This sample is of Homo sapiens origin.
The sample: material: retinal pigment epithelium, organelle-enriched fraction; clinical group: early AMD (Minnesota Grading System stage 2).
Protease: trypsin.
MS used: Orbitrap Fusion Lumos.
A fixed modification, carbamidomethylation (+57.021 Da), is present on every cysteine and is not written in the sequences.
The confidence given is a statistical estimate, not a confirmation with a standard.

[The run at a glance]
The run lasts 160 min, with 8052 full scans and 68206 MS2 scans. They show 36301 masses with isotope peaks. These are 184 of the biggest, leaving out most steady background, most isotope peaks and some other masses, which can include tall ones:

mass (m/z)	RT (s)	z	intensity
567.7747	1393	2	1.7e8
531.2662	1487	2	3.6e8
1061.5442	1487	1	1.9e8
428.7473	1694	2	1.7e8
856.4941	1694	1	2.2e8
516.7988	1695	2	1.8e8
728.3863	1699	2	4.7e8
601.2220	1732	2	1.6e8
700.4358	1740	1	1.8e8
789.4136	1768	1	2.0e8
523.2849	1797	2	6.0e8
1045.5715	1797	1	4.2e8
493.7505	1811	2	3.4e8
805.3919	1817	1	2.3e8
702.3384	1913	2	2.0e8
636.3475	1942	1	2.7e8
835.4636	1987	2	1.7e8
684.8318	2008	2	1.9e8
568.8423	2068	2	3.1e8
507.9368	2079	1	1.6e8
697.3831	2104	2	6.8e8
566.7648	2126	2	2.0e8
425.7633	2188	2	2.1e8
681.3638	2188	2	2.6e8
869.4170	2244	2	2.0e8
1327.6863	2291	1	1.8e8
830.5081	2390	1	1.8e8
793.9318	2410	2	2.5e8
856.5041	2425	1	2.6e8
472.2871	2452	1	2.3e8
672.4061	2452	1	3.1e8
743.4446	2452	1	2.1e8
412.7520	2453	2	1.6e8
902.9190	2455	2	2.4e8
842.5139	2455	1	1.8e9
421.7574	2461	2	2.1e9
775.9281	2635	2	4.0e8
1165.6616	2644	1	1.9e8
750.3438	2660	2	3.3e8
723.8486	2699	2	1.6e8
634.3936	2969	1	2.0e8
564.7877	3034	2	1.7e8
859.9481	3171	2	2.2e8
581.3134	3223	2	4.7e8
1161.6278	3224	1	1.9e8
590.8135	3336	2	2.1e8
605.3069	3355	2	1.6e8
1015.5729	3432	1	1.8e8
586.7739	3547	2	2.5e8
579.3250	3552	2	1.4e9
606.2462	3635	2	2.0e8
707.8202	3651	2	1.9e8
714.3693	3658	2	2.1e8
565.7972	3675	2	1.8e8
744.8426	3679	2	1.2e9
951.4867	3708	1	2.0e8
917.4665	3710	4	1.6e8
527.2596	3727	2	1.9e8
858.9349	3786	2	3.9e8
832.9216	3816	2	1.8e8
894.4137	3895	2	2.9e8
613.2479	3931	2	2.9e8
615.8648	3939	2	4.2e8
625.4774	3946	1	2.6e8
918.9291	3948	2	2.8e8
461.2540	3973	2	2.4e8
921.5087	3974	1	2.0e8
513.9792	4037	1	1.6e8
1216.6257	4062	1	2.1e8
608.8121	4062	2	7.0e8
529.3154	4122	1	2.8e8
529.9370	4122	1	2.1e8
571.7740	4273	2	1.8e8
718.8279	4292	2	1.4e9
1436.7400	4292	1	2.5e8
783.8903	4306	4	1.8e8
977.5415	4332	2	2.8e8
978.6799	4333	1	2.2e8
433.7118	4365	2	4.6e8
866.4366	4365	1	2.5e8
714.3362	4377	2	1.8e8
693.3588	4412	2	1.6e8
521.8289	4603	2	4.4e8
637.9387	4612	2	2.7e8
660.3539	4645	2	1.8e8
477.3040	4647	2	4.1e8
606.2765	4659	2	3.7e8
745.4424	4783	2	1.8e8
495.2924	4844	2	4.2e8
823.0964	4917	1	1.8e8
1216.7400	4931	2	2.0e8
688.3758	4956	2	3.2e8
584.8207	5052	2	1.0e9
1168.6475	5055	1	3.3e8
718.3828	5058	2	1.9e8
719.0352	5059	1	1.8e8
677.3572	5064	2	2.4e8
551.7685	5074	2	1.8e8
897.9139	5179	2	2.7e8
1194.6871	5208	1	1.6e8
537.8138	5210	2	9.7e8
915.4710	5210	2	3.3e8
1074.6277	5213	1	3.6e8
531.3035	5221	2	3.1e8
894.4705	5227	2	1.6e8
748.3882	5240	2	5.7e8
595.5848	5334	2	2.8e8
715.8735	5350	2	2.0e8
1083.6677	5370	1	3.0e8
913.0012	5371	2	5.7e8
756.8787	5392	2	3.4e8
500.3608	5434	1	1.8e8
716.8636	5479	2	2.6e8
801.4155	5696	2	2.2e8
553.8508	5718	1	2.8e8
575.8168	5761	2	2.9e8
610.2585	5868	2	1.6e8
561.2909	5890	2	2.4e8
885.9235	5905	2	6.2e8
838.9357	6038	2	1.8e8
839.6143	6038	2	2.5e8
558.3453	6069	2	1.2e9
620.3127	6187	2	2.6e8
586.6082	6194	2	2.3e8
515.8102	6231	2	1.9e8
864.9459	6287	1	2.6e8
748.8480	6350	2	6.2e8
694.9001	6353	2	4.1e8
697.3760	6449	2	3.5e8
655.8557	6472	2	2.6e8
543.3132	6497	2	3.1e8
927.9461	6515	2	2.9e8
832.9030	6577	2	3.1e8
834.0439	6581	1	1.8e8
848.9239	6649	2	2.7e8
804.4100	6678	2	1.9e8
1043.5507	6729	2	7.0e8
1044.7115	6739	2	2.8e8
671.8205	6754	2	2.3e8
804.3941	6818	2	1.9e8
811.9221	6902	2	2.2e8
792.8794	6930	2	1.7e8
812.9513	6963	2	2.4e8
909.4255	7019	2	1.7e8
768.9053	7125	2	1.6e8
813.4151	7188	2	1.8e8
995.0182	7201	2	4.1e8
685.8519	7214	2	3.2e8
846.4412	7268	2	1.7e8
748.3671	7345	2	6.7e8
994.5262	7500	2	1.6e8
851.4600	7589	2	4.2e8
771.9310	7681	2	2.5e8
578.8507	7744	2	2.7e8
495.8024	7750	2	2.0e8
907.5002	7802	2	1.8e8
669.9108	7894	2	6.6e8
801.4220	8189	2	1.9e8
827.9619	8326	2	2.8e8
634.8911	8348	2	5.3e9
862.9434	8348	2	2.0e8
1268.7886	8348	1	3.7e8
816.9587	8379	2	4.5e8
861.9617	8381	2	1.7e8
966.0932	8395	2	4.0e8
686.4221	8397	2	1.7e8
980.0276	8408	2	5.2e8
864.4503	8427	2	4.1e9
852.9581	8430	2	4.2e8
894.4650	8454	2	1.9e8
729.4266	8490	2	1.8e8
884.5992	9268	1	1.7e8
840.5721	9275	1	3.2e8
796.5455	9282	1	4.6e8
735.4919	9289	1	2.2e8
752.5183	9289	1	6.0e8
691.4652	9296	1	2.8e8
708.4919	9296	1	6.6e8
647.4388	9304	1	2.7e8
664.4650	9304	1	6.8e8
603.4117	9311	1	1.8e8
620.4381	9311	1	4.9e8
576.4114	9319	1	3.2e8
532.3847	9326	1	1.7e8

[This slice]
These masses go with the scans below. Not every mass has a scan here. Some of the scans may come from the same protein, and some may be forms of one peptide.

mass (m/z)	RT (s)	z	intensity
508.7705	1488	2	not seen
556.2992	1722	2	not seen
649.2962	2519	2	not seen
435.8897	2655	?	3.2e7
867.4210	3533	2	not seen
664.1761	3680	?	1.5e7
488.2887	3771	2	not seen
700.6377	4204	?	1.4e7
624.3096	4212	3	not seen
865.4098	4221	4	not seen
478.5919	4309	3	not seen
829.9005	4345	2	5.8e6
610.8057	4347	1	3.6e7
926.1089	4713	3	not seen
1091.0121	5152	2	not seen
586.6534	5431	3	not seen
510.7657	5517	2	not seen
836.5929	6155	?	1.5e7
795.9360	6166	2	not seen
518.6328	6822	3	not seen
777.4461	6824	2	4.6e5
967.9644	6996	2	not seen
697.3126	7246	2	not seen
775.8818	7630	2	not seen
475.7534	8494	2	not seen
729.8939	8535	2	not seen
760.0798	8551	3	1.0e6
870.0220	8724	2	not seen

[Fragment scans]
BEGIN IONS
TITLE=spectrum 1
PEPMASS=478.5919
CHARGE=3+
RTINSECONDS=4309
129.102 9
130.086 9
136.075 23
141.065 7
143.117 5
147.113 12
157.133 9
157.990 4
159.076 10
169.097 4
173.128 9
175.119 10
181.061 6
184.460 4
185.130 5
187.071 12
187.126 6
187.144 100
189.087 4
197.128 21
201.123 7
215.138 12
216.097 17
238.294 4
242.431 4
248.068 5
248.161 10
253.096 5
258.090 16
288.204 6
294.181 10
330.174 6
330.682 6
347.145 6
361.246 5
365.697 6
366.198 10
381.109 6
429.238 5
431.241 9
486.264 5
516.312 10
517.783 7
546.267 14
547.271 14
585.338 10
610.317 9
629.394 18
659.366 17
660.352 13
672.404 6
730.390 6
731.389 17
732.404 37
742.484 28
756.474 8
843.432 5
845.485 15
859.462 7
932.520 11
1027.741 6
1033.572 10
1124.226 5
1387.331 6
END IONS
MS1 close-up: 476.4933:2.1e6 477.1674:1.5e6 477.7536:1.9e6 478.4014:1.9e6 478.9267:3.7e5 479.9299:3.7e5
Labelled peaks:
- y1 +K, 147.113
- y2 +T, 248.161
- y3 +L, 361.246
- y5 +SH, 585.338
- y6 +F, 732.404
- y7 +L, 845.485
- y8 +S, 932.520
- y9 +T, 1033.572
- y11++ +GE, 610.317
- b2 +TL, 215.138
- y1-H2O, 129.102
- y1-NH3, 130.086
- b2-H2O, 197.128
- a2, 187.144
Suggested sequence: TLGETSLFSHLTK, very strong, 99%
Protein: Toll-like receptor 2 (TLR2, O60603)

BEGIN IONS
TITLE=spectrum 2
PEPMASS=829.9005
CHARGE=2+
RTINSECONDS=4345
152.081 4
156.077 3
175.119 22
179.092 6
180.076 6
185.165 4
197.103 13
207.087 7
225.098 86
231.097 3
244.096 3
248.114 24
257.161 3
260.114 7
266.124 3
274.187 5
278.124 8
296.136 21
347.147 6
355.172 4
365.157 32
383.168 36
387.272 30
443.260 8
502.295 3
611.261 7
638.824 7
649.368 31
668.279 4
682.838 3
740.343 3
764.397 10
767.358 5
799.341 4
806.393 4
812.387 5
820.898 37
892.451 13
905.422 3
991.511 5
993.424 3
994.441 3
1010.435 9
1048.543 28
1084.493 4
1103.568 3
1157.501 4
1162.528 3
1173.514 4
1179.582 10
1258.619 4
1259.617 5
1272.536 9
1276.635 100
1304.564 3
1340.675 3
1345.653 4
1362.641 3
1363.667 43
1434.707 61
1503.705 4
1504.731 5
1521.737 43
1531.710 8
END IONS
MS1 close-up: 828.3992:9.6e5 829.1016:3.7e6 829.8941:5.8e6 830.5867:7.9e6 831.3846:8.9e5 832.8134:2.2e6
Labelled peaks:
- y1 +R, 175.119
- y2 +V, 274.187
- y3 +I, 387.272
- y4 +D, 502.295
- y5 +F, 649.368
- y6 +D, 764.397
- y7 +Q, 892.451
- y8 +V, 991.511
- y9 +G, 1048.543
- y10 +M, 1179.582
- y11 +P, 1276.635
- y11++, 638.824
- y12 +S, 1363.667
- y13 +A, 1434.707
- y14 +S, 1521.737
- b2 +HS, 225.098
- b3 +A, 296.136
- b4 +S, 383.168
- b6 +PM, 611.261
- b7 +G, 668.279
- b8 +V, 767.358
- b10 +QD, 1010.435
- b11 +F, 1157.501
- b12 +D, 1272.536
- y2-NH3, 257.161
- y11-H2O, 1258.619
- y11-NH3, 1259.617
- y12-H2O, 1345.653
- b2-H2O, 207.087
- b3-H2O, 278.124
- b4-H2O, 365.157
- a2, 197.103
- a4, 355.172
- prec-H2O++, 820.898
Suggested sequence: HSASPMGVQDFDIVR, very strong, 99%
Protein: Thromboxane-A synthase (TBXAS1, P24557)

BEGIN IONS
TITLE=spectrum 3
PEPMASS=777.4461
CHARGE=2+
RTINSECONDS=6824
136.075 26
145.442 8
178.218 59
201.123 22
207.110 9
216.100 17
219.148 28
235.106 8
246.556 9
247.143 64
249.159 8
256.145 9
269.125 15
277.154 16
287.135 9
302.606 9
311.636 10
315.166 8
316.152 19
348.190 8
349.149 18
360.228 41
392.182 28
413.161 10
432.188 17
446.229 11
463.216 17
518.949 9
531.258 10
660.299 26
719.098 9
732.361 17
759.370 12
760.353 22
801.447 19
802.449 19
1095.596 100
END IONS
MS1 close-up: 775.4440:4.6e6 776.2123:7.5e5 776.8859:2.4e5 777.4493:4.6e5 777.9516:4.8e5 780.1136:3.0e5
Labelled peaks:
- y9, 1095.596
- b2 +VF, 247.143
- b3 +L, 360.228
- a2, 219.148
Suggested sequence: VFLVPCLLSQHLK, strong, 90%
Protein: Toll-like receptor 2 (TLR2, O60603)

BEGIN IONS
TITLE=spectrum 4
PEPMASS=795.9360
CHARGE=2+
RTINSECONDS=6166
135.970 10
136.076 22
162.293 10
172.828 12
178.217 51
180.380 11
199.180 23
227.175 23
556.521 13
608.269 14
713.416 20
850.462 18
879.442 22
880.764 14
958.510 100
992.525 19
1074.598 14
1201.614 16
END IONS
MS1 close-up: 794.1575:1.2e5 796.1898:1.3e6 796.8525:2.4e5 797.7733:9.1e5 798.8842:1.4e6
Labelled peaks:
- y8, 958.510
- y11 +SGV, 1201.614
- b2 +LL, 227.175
- a2, 199.180
- Imm-Y, 136.076
Suggested sequence: LLYSGVPFLGPYHK, weak, 60%
Protein: Suppressor of tumorigenicity 14 protein (ST14, Q9Y5Y6), if the peptide is right

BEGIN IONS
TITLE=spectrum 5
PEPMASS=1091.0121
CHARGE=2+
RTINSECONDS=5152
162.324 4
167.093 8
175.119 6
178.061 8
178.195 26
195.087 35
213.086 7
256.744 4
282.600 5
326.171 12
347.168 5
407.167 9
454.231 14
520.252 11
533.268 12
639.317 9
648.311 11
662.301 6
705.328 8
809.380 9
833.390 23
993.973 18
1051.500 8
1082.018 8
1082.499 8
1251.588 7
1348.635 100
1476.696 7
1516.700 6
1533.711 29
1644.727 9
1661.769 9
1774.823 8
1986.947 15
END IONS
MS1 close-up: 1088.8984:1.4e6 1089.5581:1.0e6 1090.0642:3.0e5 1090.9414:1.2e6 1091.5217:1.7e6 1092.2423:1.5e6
Labelled peaks:
- y1 +R, 175.119
- y3 +GD, 347.168
- y5 +SV, 533.268
- y6 +E, 662.301
- y7 +F, 809.380
- y9 +EI, 1051.500
- y11 +AE, 1251.588
- y12 +P, 1348.635
- y13 +Q, 1476.696
- y14 +G, 1533.711
- y15 +Q, 1661.769
- y18 +PDL, 1986.947
- y18++, 993.973
- b2 +GH, 195.087
- b4 +PD, 407.167
- b5 +L, 520.252
- b6 +Q, 648.311
- b7 +G, 705.328
- b8 +Q, 833.390
- y14-NH3, 1516.700
- a2, 167.093
- prec-H2O++, 1082.018
- prec-NH3++, 1082.499
- internal-PD, 213.086
- internal-PDL, 326.171
- internal-PDLQ, 454.231
Suggested sequence: GHPDLQGQPAEEIFESVGDR, very strong, 99%
Protein: Protein ERGIC-53 (LMAN1, P49257)

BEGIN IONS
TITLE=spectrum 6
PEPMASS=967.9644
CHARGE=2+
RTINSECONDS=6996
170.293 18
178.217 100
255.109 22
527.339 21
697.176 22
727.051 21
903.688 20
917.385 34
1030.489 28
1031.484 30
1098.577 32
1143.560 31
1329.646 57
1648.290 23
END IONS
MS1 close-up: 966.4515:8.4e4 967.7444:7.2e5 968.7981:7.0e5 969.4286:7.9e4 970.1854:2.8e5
Labelled peaks:
- y7, 917.385
- y8 +L, 1030.489
- y9 +I, 1143.560
- y10 +W, 1329.646
- b3-H2O, 255.109
- y8 M+1, 1031.484
Suggested sequence: GQSFSVWILCEAHCLK, strong, 90%
Protein: Galectin-9 (LGALS9, O00182) (or a close relative)

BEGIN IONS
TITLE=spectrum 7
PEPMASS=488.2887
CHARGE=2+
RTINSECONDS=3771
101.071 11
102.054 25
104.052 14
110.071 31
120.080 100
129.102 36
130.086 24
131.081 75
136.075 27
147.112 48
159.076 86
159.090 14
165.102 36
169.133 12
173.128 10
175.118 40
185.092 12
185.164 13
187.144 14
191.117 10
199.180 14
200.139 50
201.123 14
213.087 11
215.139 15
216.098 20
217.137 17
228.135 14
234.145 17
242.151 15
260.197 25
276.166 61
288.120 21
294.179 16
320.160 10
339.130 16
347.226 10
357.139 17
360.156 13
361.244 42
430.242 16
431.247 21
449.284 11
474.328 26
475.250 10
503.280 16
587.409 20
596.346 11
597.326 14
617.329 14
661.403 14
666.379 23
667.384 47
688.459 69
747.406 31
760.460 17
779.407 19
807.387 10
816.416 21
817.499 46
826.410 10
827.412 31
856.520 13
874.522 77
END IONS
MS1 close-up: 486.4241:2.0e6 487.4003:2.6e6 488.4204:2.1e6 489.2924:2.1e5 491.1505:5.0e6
Labelled peaks:
- y1 +K, 147.112
- y2 +L, 260.197
- y3 +T, 361.244
- y4 +L, 474.328
- y5 +L, 587.409
- y6 +T, 688.459
- y7 +E, 817.499
- y8 +G, 874.522
- b2 +TG, 159.076
- b3 +E, 288.120
- y1-H2O, 129.102
- y1-NH3, 130.086
- b6-H2O, 597.326
- a2, 131.081
- Imm-E, 102.054
Suggested sequence: TGETLLTLK, very strong, 99%
Protein: Toll-like receptor 2 (TLR2, O60603)

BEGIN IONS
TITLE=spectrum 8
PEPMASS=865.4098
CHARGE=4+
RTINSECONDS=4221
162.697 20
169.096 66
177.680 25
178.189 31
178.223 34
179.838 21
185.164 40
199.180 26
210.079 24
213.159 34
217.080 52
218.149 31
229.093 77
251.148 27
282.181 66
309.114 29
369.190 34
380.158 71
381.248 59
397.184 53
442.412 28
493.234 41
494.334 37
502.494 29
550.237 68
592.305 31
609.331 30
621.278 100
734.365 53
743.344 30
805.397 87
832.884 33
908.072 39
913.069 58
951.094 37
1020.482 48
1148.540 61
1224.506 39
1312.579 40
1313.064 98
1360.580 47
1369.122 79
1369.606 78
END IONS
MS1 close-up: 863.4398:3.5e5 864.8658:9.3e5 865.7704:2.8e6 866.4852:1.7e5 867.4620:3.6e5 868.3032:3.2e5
Labelled peaks:
- y4, 550.237
- y5 +A, 621.278
- y6 +L, 734.365
- y7 +A, 805.397
- y9 +SQ, 1020.482
- y11 +GA, 1148.540
- y13 +N[Ammonia-loss]D, 1360.580
- y24++, 1312.579
- y25++ +I, 1369.122
- y25+++, 913.069
- b2 +NN, 229.093
- b4 +PA, 397.184
- b6 +IV, 609.331
- b3-NH3, 309.114
- b4-NH3, 380.158
- b5-NH3, 493.234
- b6-NH3, 592.305
- a4, 369.190
- internal-PA, 169.096
- internal-IV-CO, 185.164
- internal-IV, 213.159
- internal-IH, 251.148
- internal-PAI, 282.181
- internal-PAIV, 381.248
- internal-PAIVI, 494.334
Suggested sequence: NNPAIVIIGNNGQIHYDHQN[Ammonia-loss]DGASQALASCQR, very weak, 20% or NNPAIVIIGN[Ammonia-loss]NGQIHYDHQNDGASQALASCQR, very weak, 5% or NNPAIVIIGNN[Ammonia-loss]GQIHYDHQNDGASQALASCQR, very weak, 5%
Protein: Protein ERGIC-53 (LMAN1, P49257), if the peptide is right

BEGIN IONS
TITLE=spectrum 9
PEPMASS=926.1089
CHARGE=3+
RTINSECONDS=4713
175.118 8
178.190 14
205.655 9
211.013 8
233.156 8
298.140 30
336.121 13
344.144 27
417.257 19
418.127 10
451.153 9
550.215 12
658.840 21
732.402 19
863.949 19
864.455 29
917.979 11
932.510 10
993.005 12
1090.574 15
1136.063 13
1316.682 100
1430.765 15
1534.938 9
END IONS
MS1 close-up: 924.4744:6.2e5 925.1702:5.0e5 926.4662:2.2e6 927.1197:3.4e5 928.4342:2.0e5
Labelled peaks:
- y1 +R, 175.118
- y3 +NK, 417.257
- y6 +TVD, 732.402
- y8 +SL, 932.510
- y10 +GT, 1090.574
- y12 +PE, 1316.682
- y12++, 658.840
- y16++, 863.949
- y18++ +EE, 993.005
- b3 +IDD, 344.144
- internal-EPA, 298.140
- y16++ M+1, 864.455
Suggested sequence: IDDYGVEEEPAELPEGTSLTVDNKR, strong, 90%
Protein: Transcriptional activator protein Pur-alpha (PURA, Q00577)

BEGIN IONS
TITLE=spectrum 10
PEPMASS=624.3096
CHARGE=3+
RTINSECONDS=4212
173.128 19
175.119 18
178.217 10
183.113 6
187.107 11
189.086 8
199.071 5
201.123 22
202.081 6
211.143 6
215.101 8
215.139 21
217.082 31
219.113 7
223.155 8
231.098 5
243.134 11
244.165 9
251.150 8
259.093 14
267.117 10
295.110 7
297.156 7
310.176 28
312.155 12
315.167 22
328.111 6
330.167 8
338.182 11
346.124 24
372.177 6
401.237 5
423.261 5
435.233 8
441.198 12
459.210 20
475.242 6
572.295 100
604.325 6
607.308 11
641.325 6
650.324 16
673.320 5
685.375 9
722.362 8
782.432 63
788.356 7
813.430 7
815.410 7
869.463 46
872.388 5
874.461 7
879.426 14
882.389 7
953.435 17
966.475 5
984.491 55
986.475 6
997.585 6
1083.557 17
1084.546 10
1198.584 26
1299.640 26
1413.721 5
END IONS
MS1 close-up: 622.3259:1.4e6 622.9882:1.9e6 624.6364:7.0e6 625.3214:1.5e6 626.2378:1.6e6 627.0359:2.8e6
Labelled peaks:
- y1 +R, 175.119
- y2 +Y, 338.182
- y3 +H, 475.242
- y5 +LP, 685.375
- y6 +P, 782.432
- y7 +S, 869.463
- y7++, 435.233
- y8 +D, 984.491
- y9 +V, 1083.557
- y10 +D, 1198.584
- y11++ +T, 650.324
- y15++, 879.426
- b2 +IS, 201.123
- b3 +E, 330.167
- b4 +E, 459.210
- b5 +L, 572.295
- b7 +TD, 788.356
- b12, 1299.640
- y8-H2O, 966.475
- y11-H2O++, 641.325
- b2-H2O, 183.113
- b3-H2O, 312.155
- b4-H2O, 441.198
- a2, 173.128
- internal-DV-CO, 187.107
- internal-SE-CO, 189.086
- internal-SE-H2O, 199.071
- internal-PL, 211.143
- internal-DV, 215.101
- internal-LT, 215.139
- internal-SE, 217.082
- internal-EE-CO, 231.098
- internal-EL, 243.134
- internal-EE, 259.093
- internal-SEE, 346.124
- internal-EEL, 372.177
Suggested sequence: ISEELTDVDSPLPHYR, very strong, 99%
Protein: Ermin (ERMN, Q8TAM6)

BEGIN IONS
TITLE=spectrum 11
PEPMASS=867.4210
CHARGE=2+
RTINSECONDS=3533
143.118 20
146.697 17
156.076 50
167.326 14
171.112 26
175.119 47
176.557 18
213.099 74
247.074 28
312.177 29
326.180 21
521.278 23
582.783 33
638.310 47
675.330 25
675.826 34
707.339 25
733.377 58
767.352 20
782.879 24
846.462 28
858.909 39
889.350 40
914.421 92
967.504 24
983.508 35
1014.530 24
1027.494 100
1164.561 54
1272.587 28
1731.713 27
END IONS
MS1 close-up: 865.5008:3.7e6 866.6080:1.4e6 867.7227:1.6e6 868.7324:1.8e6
Labelled peaks:
- y1 +R, 175.119
- y2 +H, 312.177
- y4 +YY, 638.310
- y5 +E, 767.352
- y6 +F, 914.421
- y7 +L, 1027.494
- y8 +H, 1164.561
- y8++, 582.783
- y10++ +GQ, 675.330
- b2 +VA, 171.112
- b7, 707.339
- b9 +LF, 967.504
- a2, 143.118
- prec-NH3++, 858.909
- y10++ M+1, 675.826
Suggested sequence: VAVDGQHLFEYYHR, very strong, 99%
Protein: Galectin-9 (LGALS9, O00182)

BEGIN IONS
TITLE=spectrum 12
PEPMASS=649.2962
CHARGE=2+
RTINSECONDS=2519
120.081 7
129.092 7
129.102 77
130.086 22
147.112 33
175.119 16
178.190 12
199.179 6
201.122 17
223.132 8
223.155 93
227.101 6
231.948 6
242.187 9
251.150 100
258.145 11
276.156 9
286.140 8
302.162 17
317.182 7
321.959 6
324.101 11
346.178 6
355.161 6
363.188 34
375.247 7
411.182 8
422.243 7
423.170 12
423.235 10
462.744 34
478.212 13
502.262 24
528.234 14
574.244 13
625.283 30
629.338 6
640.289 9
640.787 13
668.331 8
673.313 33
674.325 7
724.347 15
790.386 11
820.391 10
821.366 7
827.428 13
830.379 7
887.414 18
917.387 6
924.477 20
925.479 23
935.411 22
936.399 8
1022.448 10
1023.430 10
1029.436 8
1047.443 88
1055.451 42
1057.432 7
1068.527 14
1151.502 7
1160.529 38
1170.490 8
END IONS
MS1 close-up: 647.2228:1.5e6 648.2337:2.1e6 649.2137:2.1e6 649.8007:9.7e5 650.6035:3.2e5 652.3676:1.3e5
Labelled peaks:
- y1 +K, 147.112
- y2 +E, 276.156
- y3 +S, 363.188
- y4 +D, 478.212
- y5 +F, 625.283
- y6 +V, 724.347
- y7 +Y, 887.414
- y8 +C, 1047.443
- y9 +L, 1160.529
- b2 +HL, 251.150
- b3 +C, 411.182
- b4 +Y, 574.244
- b5 +V, 673.313
- b6 +F, 820.391
- b7 +D, 935.411
- b8 +S, 1022.448
- y1-H2O, 129.102
- y1-NH3, 130.086
- y2-H2O, 258.145
- y8-H2O, 1029.436
- b7-H2O, 917.387
- a2, 223.155
- prec-H2O++, 640.289
- prec-NH3++, 640.787
- internal-CY, 324.101
- internal-CYV, 423.170
- Imm-F, 120.081
Suggested sequence: HLCYVFDSEK, very strong, 99%
Protein: PTB domain-containing engulfment adapter protein 1 (GULP1, Q9UBP9)

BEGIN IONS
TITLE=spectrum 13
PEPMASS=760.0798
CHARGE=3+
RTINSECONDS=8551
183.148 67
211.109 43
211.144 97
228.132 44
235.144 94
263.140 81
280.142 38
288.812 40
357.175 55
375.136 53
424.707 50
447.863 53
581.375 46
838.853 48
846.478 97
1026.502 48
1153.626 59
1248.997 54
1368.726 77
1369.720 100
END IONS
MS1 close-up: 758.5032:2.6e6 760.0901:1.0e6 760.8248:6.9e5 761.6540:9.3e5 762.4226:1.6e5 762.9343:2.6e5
Labelled peaks:
- y5, 581.375
- y10, 1153.626
- y12 +SQ, 1368.726
- y15++ +PLI, 846.478
- b2 +LN, 228.132
- b3 +E, 357.175
- b2-NH3, 211.109
- y12 M+1, 1369.720
Suggested sequence: LNEMVPLISQACDLLLAHLK, strong, 90%
Protein: Thromboxane-A synthase (TBXAS1, P24557)

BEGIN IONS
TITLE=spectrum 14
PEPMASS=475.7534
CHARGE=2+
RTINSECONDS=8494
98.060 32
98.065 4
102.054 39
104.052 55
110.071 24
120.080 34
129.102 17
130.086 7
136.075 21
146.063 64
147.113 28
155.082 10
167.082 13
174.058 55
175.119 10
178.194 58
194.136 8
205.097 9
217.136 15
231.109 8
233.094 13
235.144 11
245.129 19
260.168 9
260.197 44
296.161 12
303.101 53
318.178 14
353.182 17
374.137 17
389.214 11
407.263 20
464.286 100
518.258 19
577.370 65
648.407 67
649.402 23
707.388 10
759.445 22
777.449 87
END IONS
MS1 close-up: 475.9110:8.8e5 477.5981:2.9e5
Labelled peaks:
- y1 +K, 147.113
- y2 +L, 260.197
- y3 +F, 407.263
- y4 +G, 464.286
- y5 +L, 577.370
- y6 +A, 648.407
- y7 +E, 777.449
- b1 +[Acetyl]-M, 174.058
- b2 +E, 303.101
- b3 +A, 374.137
- y1-H2O, 129.102
- y1-NH3, 130.086
- y7-H2O, 759.445
- a1, 146.063
- internal-GF, 205.097
- internal-LGF, 318.178
- Imm-E, 102.054
- Imm-M, 104.052
- Imm-F, 120.080
Suggested sequence: [Acetyl]-MEALGFLK, very strong, 99%
Protein: Thromboxane-A synthase (TBXAS1, P24557)

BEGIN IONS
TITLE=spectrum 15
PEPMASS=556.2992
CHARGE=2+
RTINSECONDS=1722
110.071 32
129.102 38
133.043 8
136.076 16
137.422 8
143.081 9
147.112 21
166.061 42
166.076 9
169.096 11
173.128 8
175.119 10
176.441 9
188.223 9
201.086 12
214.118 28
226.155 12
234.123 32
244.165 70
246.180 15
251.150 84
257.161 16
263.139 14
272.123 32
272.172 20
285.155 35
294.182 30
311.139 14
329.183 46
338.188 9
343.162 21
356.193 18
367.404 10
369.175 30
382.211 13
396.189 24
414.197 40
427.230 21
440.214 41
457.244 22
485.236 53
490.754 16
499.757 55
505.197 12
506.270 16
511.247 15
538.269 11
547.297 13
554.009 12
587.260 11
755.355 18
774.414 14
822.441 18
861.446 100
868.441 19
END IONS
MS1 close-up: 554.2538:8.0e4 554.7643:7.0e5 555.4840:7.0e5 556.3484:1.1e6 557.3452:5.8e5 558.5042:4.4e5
Labelled peaks:
- y1 +K, 147.112
- y2 +P, 244.165
- y7, 774.414
- y8 +S, 861.446
- y9++ +H, 499.757
- b2 +IH, 251.150
- b3 +S, 338.188
- b7, 755.355
- b8 +I, 868.441
- y1-H2O, 129.102
- y2-H2O, 226.155
- y9-H2O++, 490.754
- b7-H2O++, 369.175
- prec-H2O++, 547.297
- Imm-H, 110.071
- Imm-C(cam), 133.043
Suggested sequence: IHSVTGCIPK, very strong, 99%
Protein: Toll-like receptor 2 (TLR2, O60603)

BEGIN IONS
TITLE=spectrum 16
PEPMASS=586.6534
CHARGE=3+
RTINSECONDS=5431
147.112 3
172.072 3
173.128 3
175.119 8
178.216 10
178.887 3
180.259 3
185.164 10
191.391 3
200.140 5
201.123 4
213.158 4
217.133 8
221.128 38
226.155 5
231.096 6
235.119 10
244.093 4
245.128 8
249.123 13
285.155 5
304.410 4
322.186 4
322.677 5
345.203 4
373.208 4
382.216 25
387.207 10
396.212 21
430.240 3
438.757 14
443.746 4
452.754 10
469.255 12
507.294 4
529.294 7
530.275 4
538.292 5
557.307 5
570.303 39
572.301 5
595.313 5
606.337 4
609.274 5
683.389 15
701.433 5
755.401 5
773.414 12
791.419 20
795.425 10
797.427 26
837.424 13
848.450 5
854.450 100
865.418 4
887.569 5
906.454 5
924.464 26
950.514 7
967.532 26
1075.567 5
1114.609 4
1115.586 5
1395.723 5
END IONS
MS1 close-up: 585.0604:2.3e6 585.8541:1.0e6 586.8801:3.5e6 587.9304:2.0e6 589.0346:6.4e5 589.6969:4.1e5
Labelled peaks:
- y1 +R, 175.119
- y2 +F, 322.186
- y3 +F, 469.255
- y4 +T, 570.303
- y5 +L, 683.389
- y6 +N, 797.427
- y7 +G, 854.450
- y8 +I, 967.532
- y9 +F, 1114.609
- y10++ +P, 606.337
- y12 +PS, 1395.723
- b2 +HP, 235.119
- b6++, 322.677
- b7 +F, 791.419
- b7++, 396.212
- b8++ +I, 452.754
- b10 +GN, 1075.567
- b10++, 538.292
- y7-NH3, 837.424
- y8-NH3, 950.514
- b3-H2O, 345.203
- b5-H2O, 529.294
- b5-NH3, 530.275
- b7-H2O, 773.414
- b7-H2O++, 387.207
- b8-H2O++, 443.746
- internal-GN, 172.072
- internal-PF-CO, 217.133
- internal-TF-CO, 221.128
- internal-PK, 226.155
- internal-PF, 245.128
- internal-TF, 249.123
- internal-IGN, 285.155
- internal-PKPSP, 507.294
Suggested sequence: HPKPSPFIGNLTFFR, very strong, 99%
Protein: Thromboxane-A synthase (TBXAS1, P24557)

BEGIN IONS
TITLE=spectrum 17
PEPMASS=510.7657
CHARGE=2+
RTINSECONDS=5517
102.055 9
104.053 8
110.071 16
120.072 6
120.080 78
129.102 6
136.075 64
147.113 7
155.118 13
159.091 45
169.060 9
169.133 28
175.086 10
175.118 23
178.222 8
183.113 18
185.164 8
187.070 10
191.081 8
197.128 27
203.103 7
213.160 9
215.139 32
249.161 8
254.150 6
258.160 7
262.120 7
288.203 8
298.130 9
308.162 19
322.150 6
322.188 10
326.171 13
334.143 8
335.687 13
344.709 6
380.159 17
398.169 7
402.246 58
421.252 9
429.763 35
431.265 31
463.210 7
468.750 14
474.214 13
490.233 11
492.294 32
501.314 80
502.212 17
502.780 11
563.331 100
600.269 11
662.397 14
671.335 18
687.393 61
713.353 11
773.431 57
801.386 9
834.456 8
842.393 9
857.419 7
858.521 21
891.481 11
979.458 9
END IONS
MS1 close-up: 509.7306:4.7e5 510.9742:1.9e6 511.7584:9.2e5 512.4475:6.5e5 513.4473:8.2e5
Labelled peaks:
- y1 +R, 175.118
- y2 +L, 288.203
- y3 +N, 402.246
- y4 +V, 501.314
- y5 +W, 687.393
- y6 +F, 834.456
- y7 +G, 891.481
- b2 +EG, 187.070
- y5-NH3++, 335.687
- b2-H2O, 169.060
- b4-H2O, 502.212
- a1, 102.055
- Imm-F, 120.080
- Imm-W, 159.091
Suggested sequence: EGFWVNLR, very strong, 99%
Protein: Toll-like receptor 2 (TLR2, O60603)

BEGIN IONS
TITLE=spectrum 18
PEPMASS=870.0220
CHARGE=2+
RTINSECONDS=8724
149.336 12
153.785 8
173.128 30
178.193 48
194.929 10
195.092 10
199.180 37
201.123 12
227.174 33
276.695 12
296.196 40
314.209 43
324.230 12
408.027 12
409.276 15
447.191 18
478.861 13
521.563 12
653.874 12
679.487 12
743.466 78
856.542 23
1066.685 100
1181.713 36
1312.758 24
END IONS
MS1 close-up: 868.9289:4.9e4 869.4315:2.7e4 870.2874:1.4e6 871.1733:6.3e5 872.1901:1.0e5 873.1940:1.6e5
Labelled peaks:
- y7, 743.466
- y8 +L, 856.542
- y10 +PL, 1066.685
- y11 +D, 1181.713
- y12 +M, 1312.758
- b2 +LL, 227.174
- b3 +S, 314.209
- b3-H2O, 296.196
- b4-H2O, 409.276
- a2, 199.180
- internal-LS-CO, 173.128
- internal-LS, 201.123
- internal-PLL, 324.230
- internal-SLMD, 447.191
Suggested sequence: LLSLMDPLLPLSVLSK, strong, 90%
Protein: Hormone-sensitive lipase (LIPE, Q05469)

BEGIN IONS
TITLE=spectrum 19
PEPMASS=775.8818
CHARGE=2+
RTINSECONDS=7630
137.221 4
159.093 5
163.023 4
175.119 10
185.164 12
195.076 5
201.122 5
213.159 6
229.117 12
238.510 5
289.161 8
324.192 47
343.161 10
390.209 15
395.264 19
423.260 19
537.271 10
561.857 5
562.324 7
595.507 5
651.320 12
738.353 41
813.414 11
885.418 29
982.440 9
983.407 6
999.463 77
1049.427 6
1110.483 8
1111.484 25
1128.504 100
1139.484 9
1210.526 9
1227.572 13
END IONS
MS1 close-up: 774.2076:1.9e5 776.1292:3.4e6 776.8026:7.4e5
Labelled peaks:
- y1 +R, 175.119
- y2 +N, 289.161
- y3 +T, 390.209
- y5 +NF, 651.320
- y6 +S, 738.353
- y7 +F, 885.418
- y8 +N, 999.463
- y9 +E, 1128.504
- y10 +V, 1227.572
- b3 +[Gln->pyro-Glu]-QVL, 324.192
- b4 +V, 423.260
- b7 +ENF, 813.414
- y8-NH3, 982.440
- y9-NH3, 1111.484
- a4, 395.264
- internal-VL-CO, 185.164
- internal-VE-CO, 201.122
- internal-VL, 213.159
- internal-VE, 229.117
- internal-VEN, 343.161
Suggested sequence: [Gln->pyro-Glu]-QVLVENFSNFTNR, very strong, 99%
Protein: Thromboxane-A synthase (TBXAS1, P24557)

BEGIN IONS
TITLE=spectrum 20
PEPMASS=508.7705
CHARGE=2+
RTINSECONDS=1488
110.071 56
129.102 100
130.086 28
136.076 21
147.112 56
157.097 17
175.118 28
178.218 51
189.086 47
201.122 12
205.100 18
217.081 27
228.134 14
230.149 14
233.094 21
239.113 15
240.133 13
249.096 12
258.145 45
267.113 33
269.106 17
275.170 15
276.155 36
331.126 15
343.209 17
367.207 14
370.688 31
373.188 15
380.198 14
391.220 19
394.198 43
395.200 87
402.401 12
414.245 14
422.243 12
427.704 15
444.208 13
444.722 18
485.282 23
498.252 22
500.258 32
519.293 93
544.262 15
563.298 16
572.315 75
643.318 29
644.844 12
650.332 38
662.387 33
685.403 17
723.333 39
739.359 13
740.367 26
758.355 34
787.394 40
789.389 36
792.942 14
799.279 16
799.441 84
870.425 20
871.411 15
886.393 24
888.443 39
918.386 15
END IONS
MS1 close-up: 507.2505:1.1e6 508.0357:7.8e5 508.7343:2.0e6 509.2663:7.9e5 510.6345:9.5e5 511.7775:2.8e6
Labelled peaks:
- y1 +K, 147.112
- y2 +Q, 275.170
- y3 +F, 422.243
- y4 +P, 519.293
- y5 +M, 650.332
- y6 +H, 787.394
- y6++, 394.198
- y7 +T, 888.443
- y7++, 444.722
- b2 +KT, 230.149
- b3 +H, 367.207
- b4 +M, 498.252
- b7 +PFQ, 870.425
- y1-H2O, 129.102
- y1-NH3, 130.086
- y2-NH3, 258.145
- y7-NH3, 871.411
- prec-NH3++, 500.258
- internal-PFQ, 373.188
- Imm-H, 110.071
Suggested sequence: KTHMPFQK, very strong, 99%
Protein: Galectin-9 (LGALS9, O00182)

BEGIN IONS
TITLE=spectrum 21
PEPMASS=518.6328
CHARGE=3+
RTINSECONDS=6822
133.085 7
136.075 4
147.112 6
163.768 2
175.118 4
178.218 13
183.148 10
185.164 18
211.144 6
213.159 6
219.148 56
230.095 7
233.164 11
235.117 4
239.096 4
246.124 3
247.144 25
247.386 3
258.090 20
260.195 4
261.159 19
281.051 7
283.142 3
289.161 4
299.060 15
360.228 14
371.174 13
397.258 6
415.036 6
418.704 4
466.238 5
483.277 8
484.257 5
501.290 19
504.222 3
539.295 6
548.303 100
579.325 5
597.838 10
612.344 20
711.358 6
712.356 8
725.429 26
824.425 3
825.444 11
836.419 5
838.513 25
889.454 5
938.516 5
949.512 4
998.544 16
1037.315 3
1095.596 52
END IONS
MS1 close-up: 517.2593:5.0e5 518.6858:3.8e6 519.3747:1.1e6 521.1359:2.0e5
The same neutral mass as scan 3, in a different charge state and at about the same time. The peaks in common include scan 3's b2, b3 and y9.
Labelled peaks:
- y1 +K, 147.112
- y2 +L, 260.195
- y3 +H, 397.258
- y5 +SQ, 612.344
- y6 +L, 725.429
- y7 +L, 838.513
- y8 +C, 998.544
- y9 +P, 1095.596
- y9++, 548.303
- y10++ +V, 597.838
- b2 +VF, 247.144
- b3 +L, 360.228
- y9-H2O++, 539.295
- a2, 219.148
- internal-LV-CO, 185.164
- internal-LV, 213.159
- internal-PC-CO, 230.095
- internal-FL-CO, 233.164
- internal-PC, 258.090
- internal-FL, 261.159
- internal-PCL, 371.174
- internal-LSQH, 466.238
- internal-PCLL, 484.257
Suggested sequence: VFLVPCLLSQHLK, very strong, 99%
Protein: Toll-like receptor 2 (TLR2, O60603)

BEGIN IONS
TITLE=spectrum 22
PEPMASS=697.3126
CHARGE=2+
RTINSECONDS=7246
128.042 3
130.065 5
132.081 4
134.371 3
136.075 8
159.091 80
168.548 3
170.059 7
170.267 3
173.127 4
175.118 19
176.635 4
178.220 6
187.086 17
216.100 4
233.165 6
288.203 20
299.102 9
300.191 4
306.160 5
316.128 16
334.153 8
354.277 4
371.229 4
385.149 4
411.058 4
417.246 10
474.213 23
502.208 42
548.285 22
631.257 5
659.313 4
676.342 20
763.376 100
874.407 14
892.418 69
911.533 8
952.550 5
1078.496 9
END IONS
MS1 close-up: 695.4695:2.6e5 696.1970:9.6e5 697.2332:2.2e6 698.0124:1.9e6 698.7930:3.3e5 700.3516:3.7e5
Labelled peaks:
- y1 +R, 175.118
- y2 +L, 288.203
- y3 +E, 417.246
- y4 +M, 548.285
- y5 +Q, 676.342
- y6 +S, 763.376
- y7 +E, 892.418
- y8 +W, 1078.496
- b3 +[Gln->pyro-Glu]-QGF, 316.128
- b4 +W, 502.208
- b5 +E, 631.257
- y5-NH3, 659.313
- y7-H2O, 874.407
- b3-NH3, 299.102
- a4, 474.213
- internal-SQ, 216.100
- internal-FW-CO, 306.160
- internal-FW, 334.153
- Imm-W, 159.091
Suggested sequence: [Gln->pyro-Glu]-QGFWESQMELR, very strong, 99%
Protein: Thromboxane-A synthase (TBXAS1, P24557)

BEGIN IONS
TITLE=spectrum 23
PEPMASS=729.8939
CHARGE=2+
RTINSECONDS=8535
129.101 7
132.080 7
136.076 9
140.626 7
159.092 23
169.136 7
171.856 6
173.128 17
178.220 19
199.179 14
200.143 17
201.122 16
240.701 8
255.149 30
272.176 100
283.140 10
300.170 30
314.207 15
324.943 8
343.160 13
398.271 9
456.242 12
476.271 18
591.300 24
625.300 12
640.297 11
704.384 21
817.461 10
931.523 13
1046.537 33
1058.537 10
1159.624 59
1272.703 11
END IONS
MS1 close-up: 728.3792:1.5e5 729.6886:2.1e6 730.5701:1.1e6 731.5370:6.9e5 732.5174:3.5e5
Labelled peaks:
- y4, 476.271
- y5 +D, 591.300
- y6 +I, 704.384
- y7 +I, 817.461
- y8 +N, 931.523
- y9 +D, 1046.537
- y10 +I, 1159.624
- y11 +I, 1272.703
- b2 +WI, 300.170
- y1-H2O, 129.101
- b5-NH3, 625.300
- a2, 272.176
- internal-SI-CO, 173.128
- internal-SI, 201.122
- internal-IDN, 343.160
- internal-IIDN, 456.242
- Imm-W, 159.092
Suggested sequence: WIIDNIIDSIEK, very strong, 99%
Protein: Toll-like receptor 2 (TLR2, O60603)

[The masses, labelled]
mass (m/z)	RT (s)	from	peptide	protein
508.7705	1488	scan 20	KTHMPFQK	LGALS9
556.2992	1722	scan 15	IHSVTGCIPK	TLR2
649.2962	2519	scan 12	HLCYVFDSEK	GULP1
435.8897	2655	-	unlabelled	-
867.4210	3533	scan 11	VAVDGQHLFEYYHR	LGALS9
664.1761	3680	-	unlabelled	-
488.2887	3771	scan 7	TGETLLTLK	TLR2
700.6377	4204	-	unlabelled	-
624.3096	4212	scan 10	ISEELTDVDSPLPHYR	ERMN
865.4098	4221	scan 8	NNPAIVIIGNNGQIHYDHQN[Ammonia-loss]DGASQALASCQR (only a guess)	LMAN1, if the peptide is right
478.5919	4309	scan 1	TLGETSLFSHLTK	TLR2
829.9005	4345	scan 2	HSASPMGVQDFDIVR	TBXAS1
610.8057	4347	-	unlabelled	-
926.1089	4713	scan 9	IDDYGVEEEPAELPEGTSLTVDNKR	PURA
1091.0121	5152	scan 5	GHPDLQGQPAEEIFESVGDR	LMAN1
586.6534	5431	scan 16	HPKPSPFIGNLTFFR	TBXAS1
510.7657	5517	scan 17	EGFWVNLR	TLR2
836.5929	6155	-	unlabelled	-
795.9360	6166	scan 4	LLYSGVPFLGPYHK (uncertain)	ST14, if the peptide is right
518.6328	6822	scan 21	VFLVPCLLSQHLK	TLR2
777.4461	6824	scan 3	VFLVPCLLSQHLK	TLR2
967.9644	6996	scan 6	GQSFSVWILCEAHCLK	LGALS9 (or a close relative)
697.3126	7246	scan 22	[Gln->pyro-Glu]-QGFWESQMELR	TBXAS1
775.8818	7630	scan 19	[Gln->pyro-Glu]-QVLVENFSNFTNR	TBXAS1
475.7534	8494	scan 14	[Acetyl]-MEALGFLK	TBXAS1
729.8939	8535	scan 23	WIIDNIIDSIEK	TLR2
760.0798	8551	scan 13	LNEMVPLISQACDLLLAHLK	TBXAS1
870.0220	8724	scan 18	LLSLMDPLLPLSVLSK	LIPE

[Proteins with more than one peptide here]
- Scans 1, 3, 7, 15, 17, 21 and 23: 6 peptides of Toll-like receptor 2 (TLR2, O60603). These scans cover residues 138-150, 348-360, 405-413, 448-457, 684-695 and 772-779 of its 784 residues.
- Scans 2, 13, 14, 16, 19 and 22: 6 peptides of Thromboxane-A synthase (TBXAS1, P24557). These scans cover residues 1-8, 46-71, 98-110, 148-167 and 287-301 of its 533 residues.
- Scans 6, 11 and 20: 3 peptides of Galectin-9 (LGALS9, O00182). These scans cover residues 88-95 and 303-332 of its 355 residues. 1 of the peptides could also come from a close relative.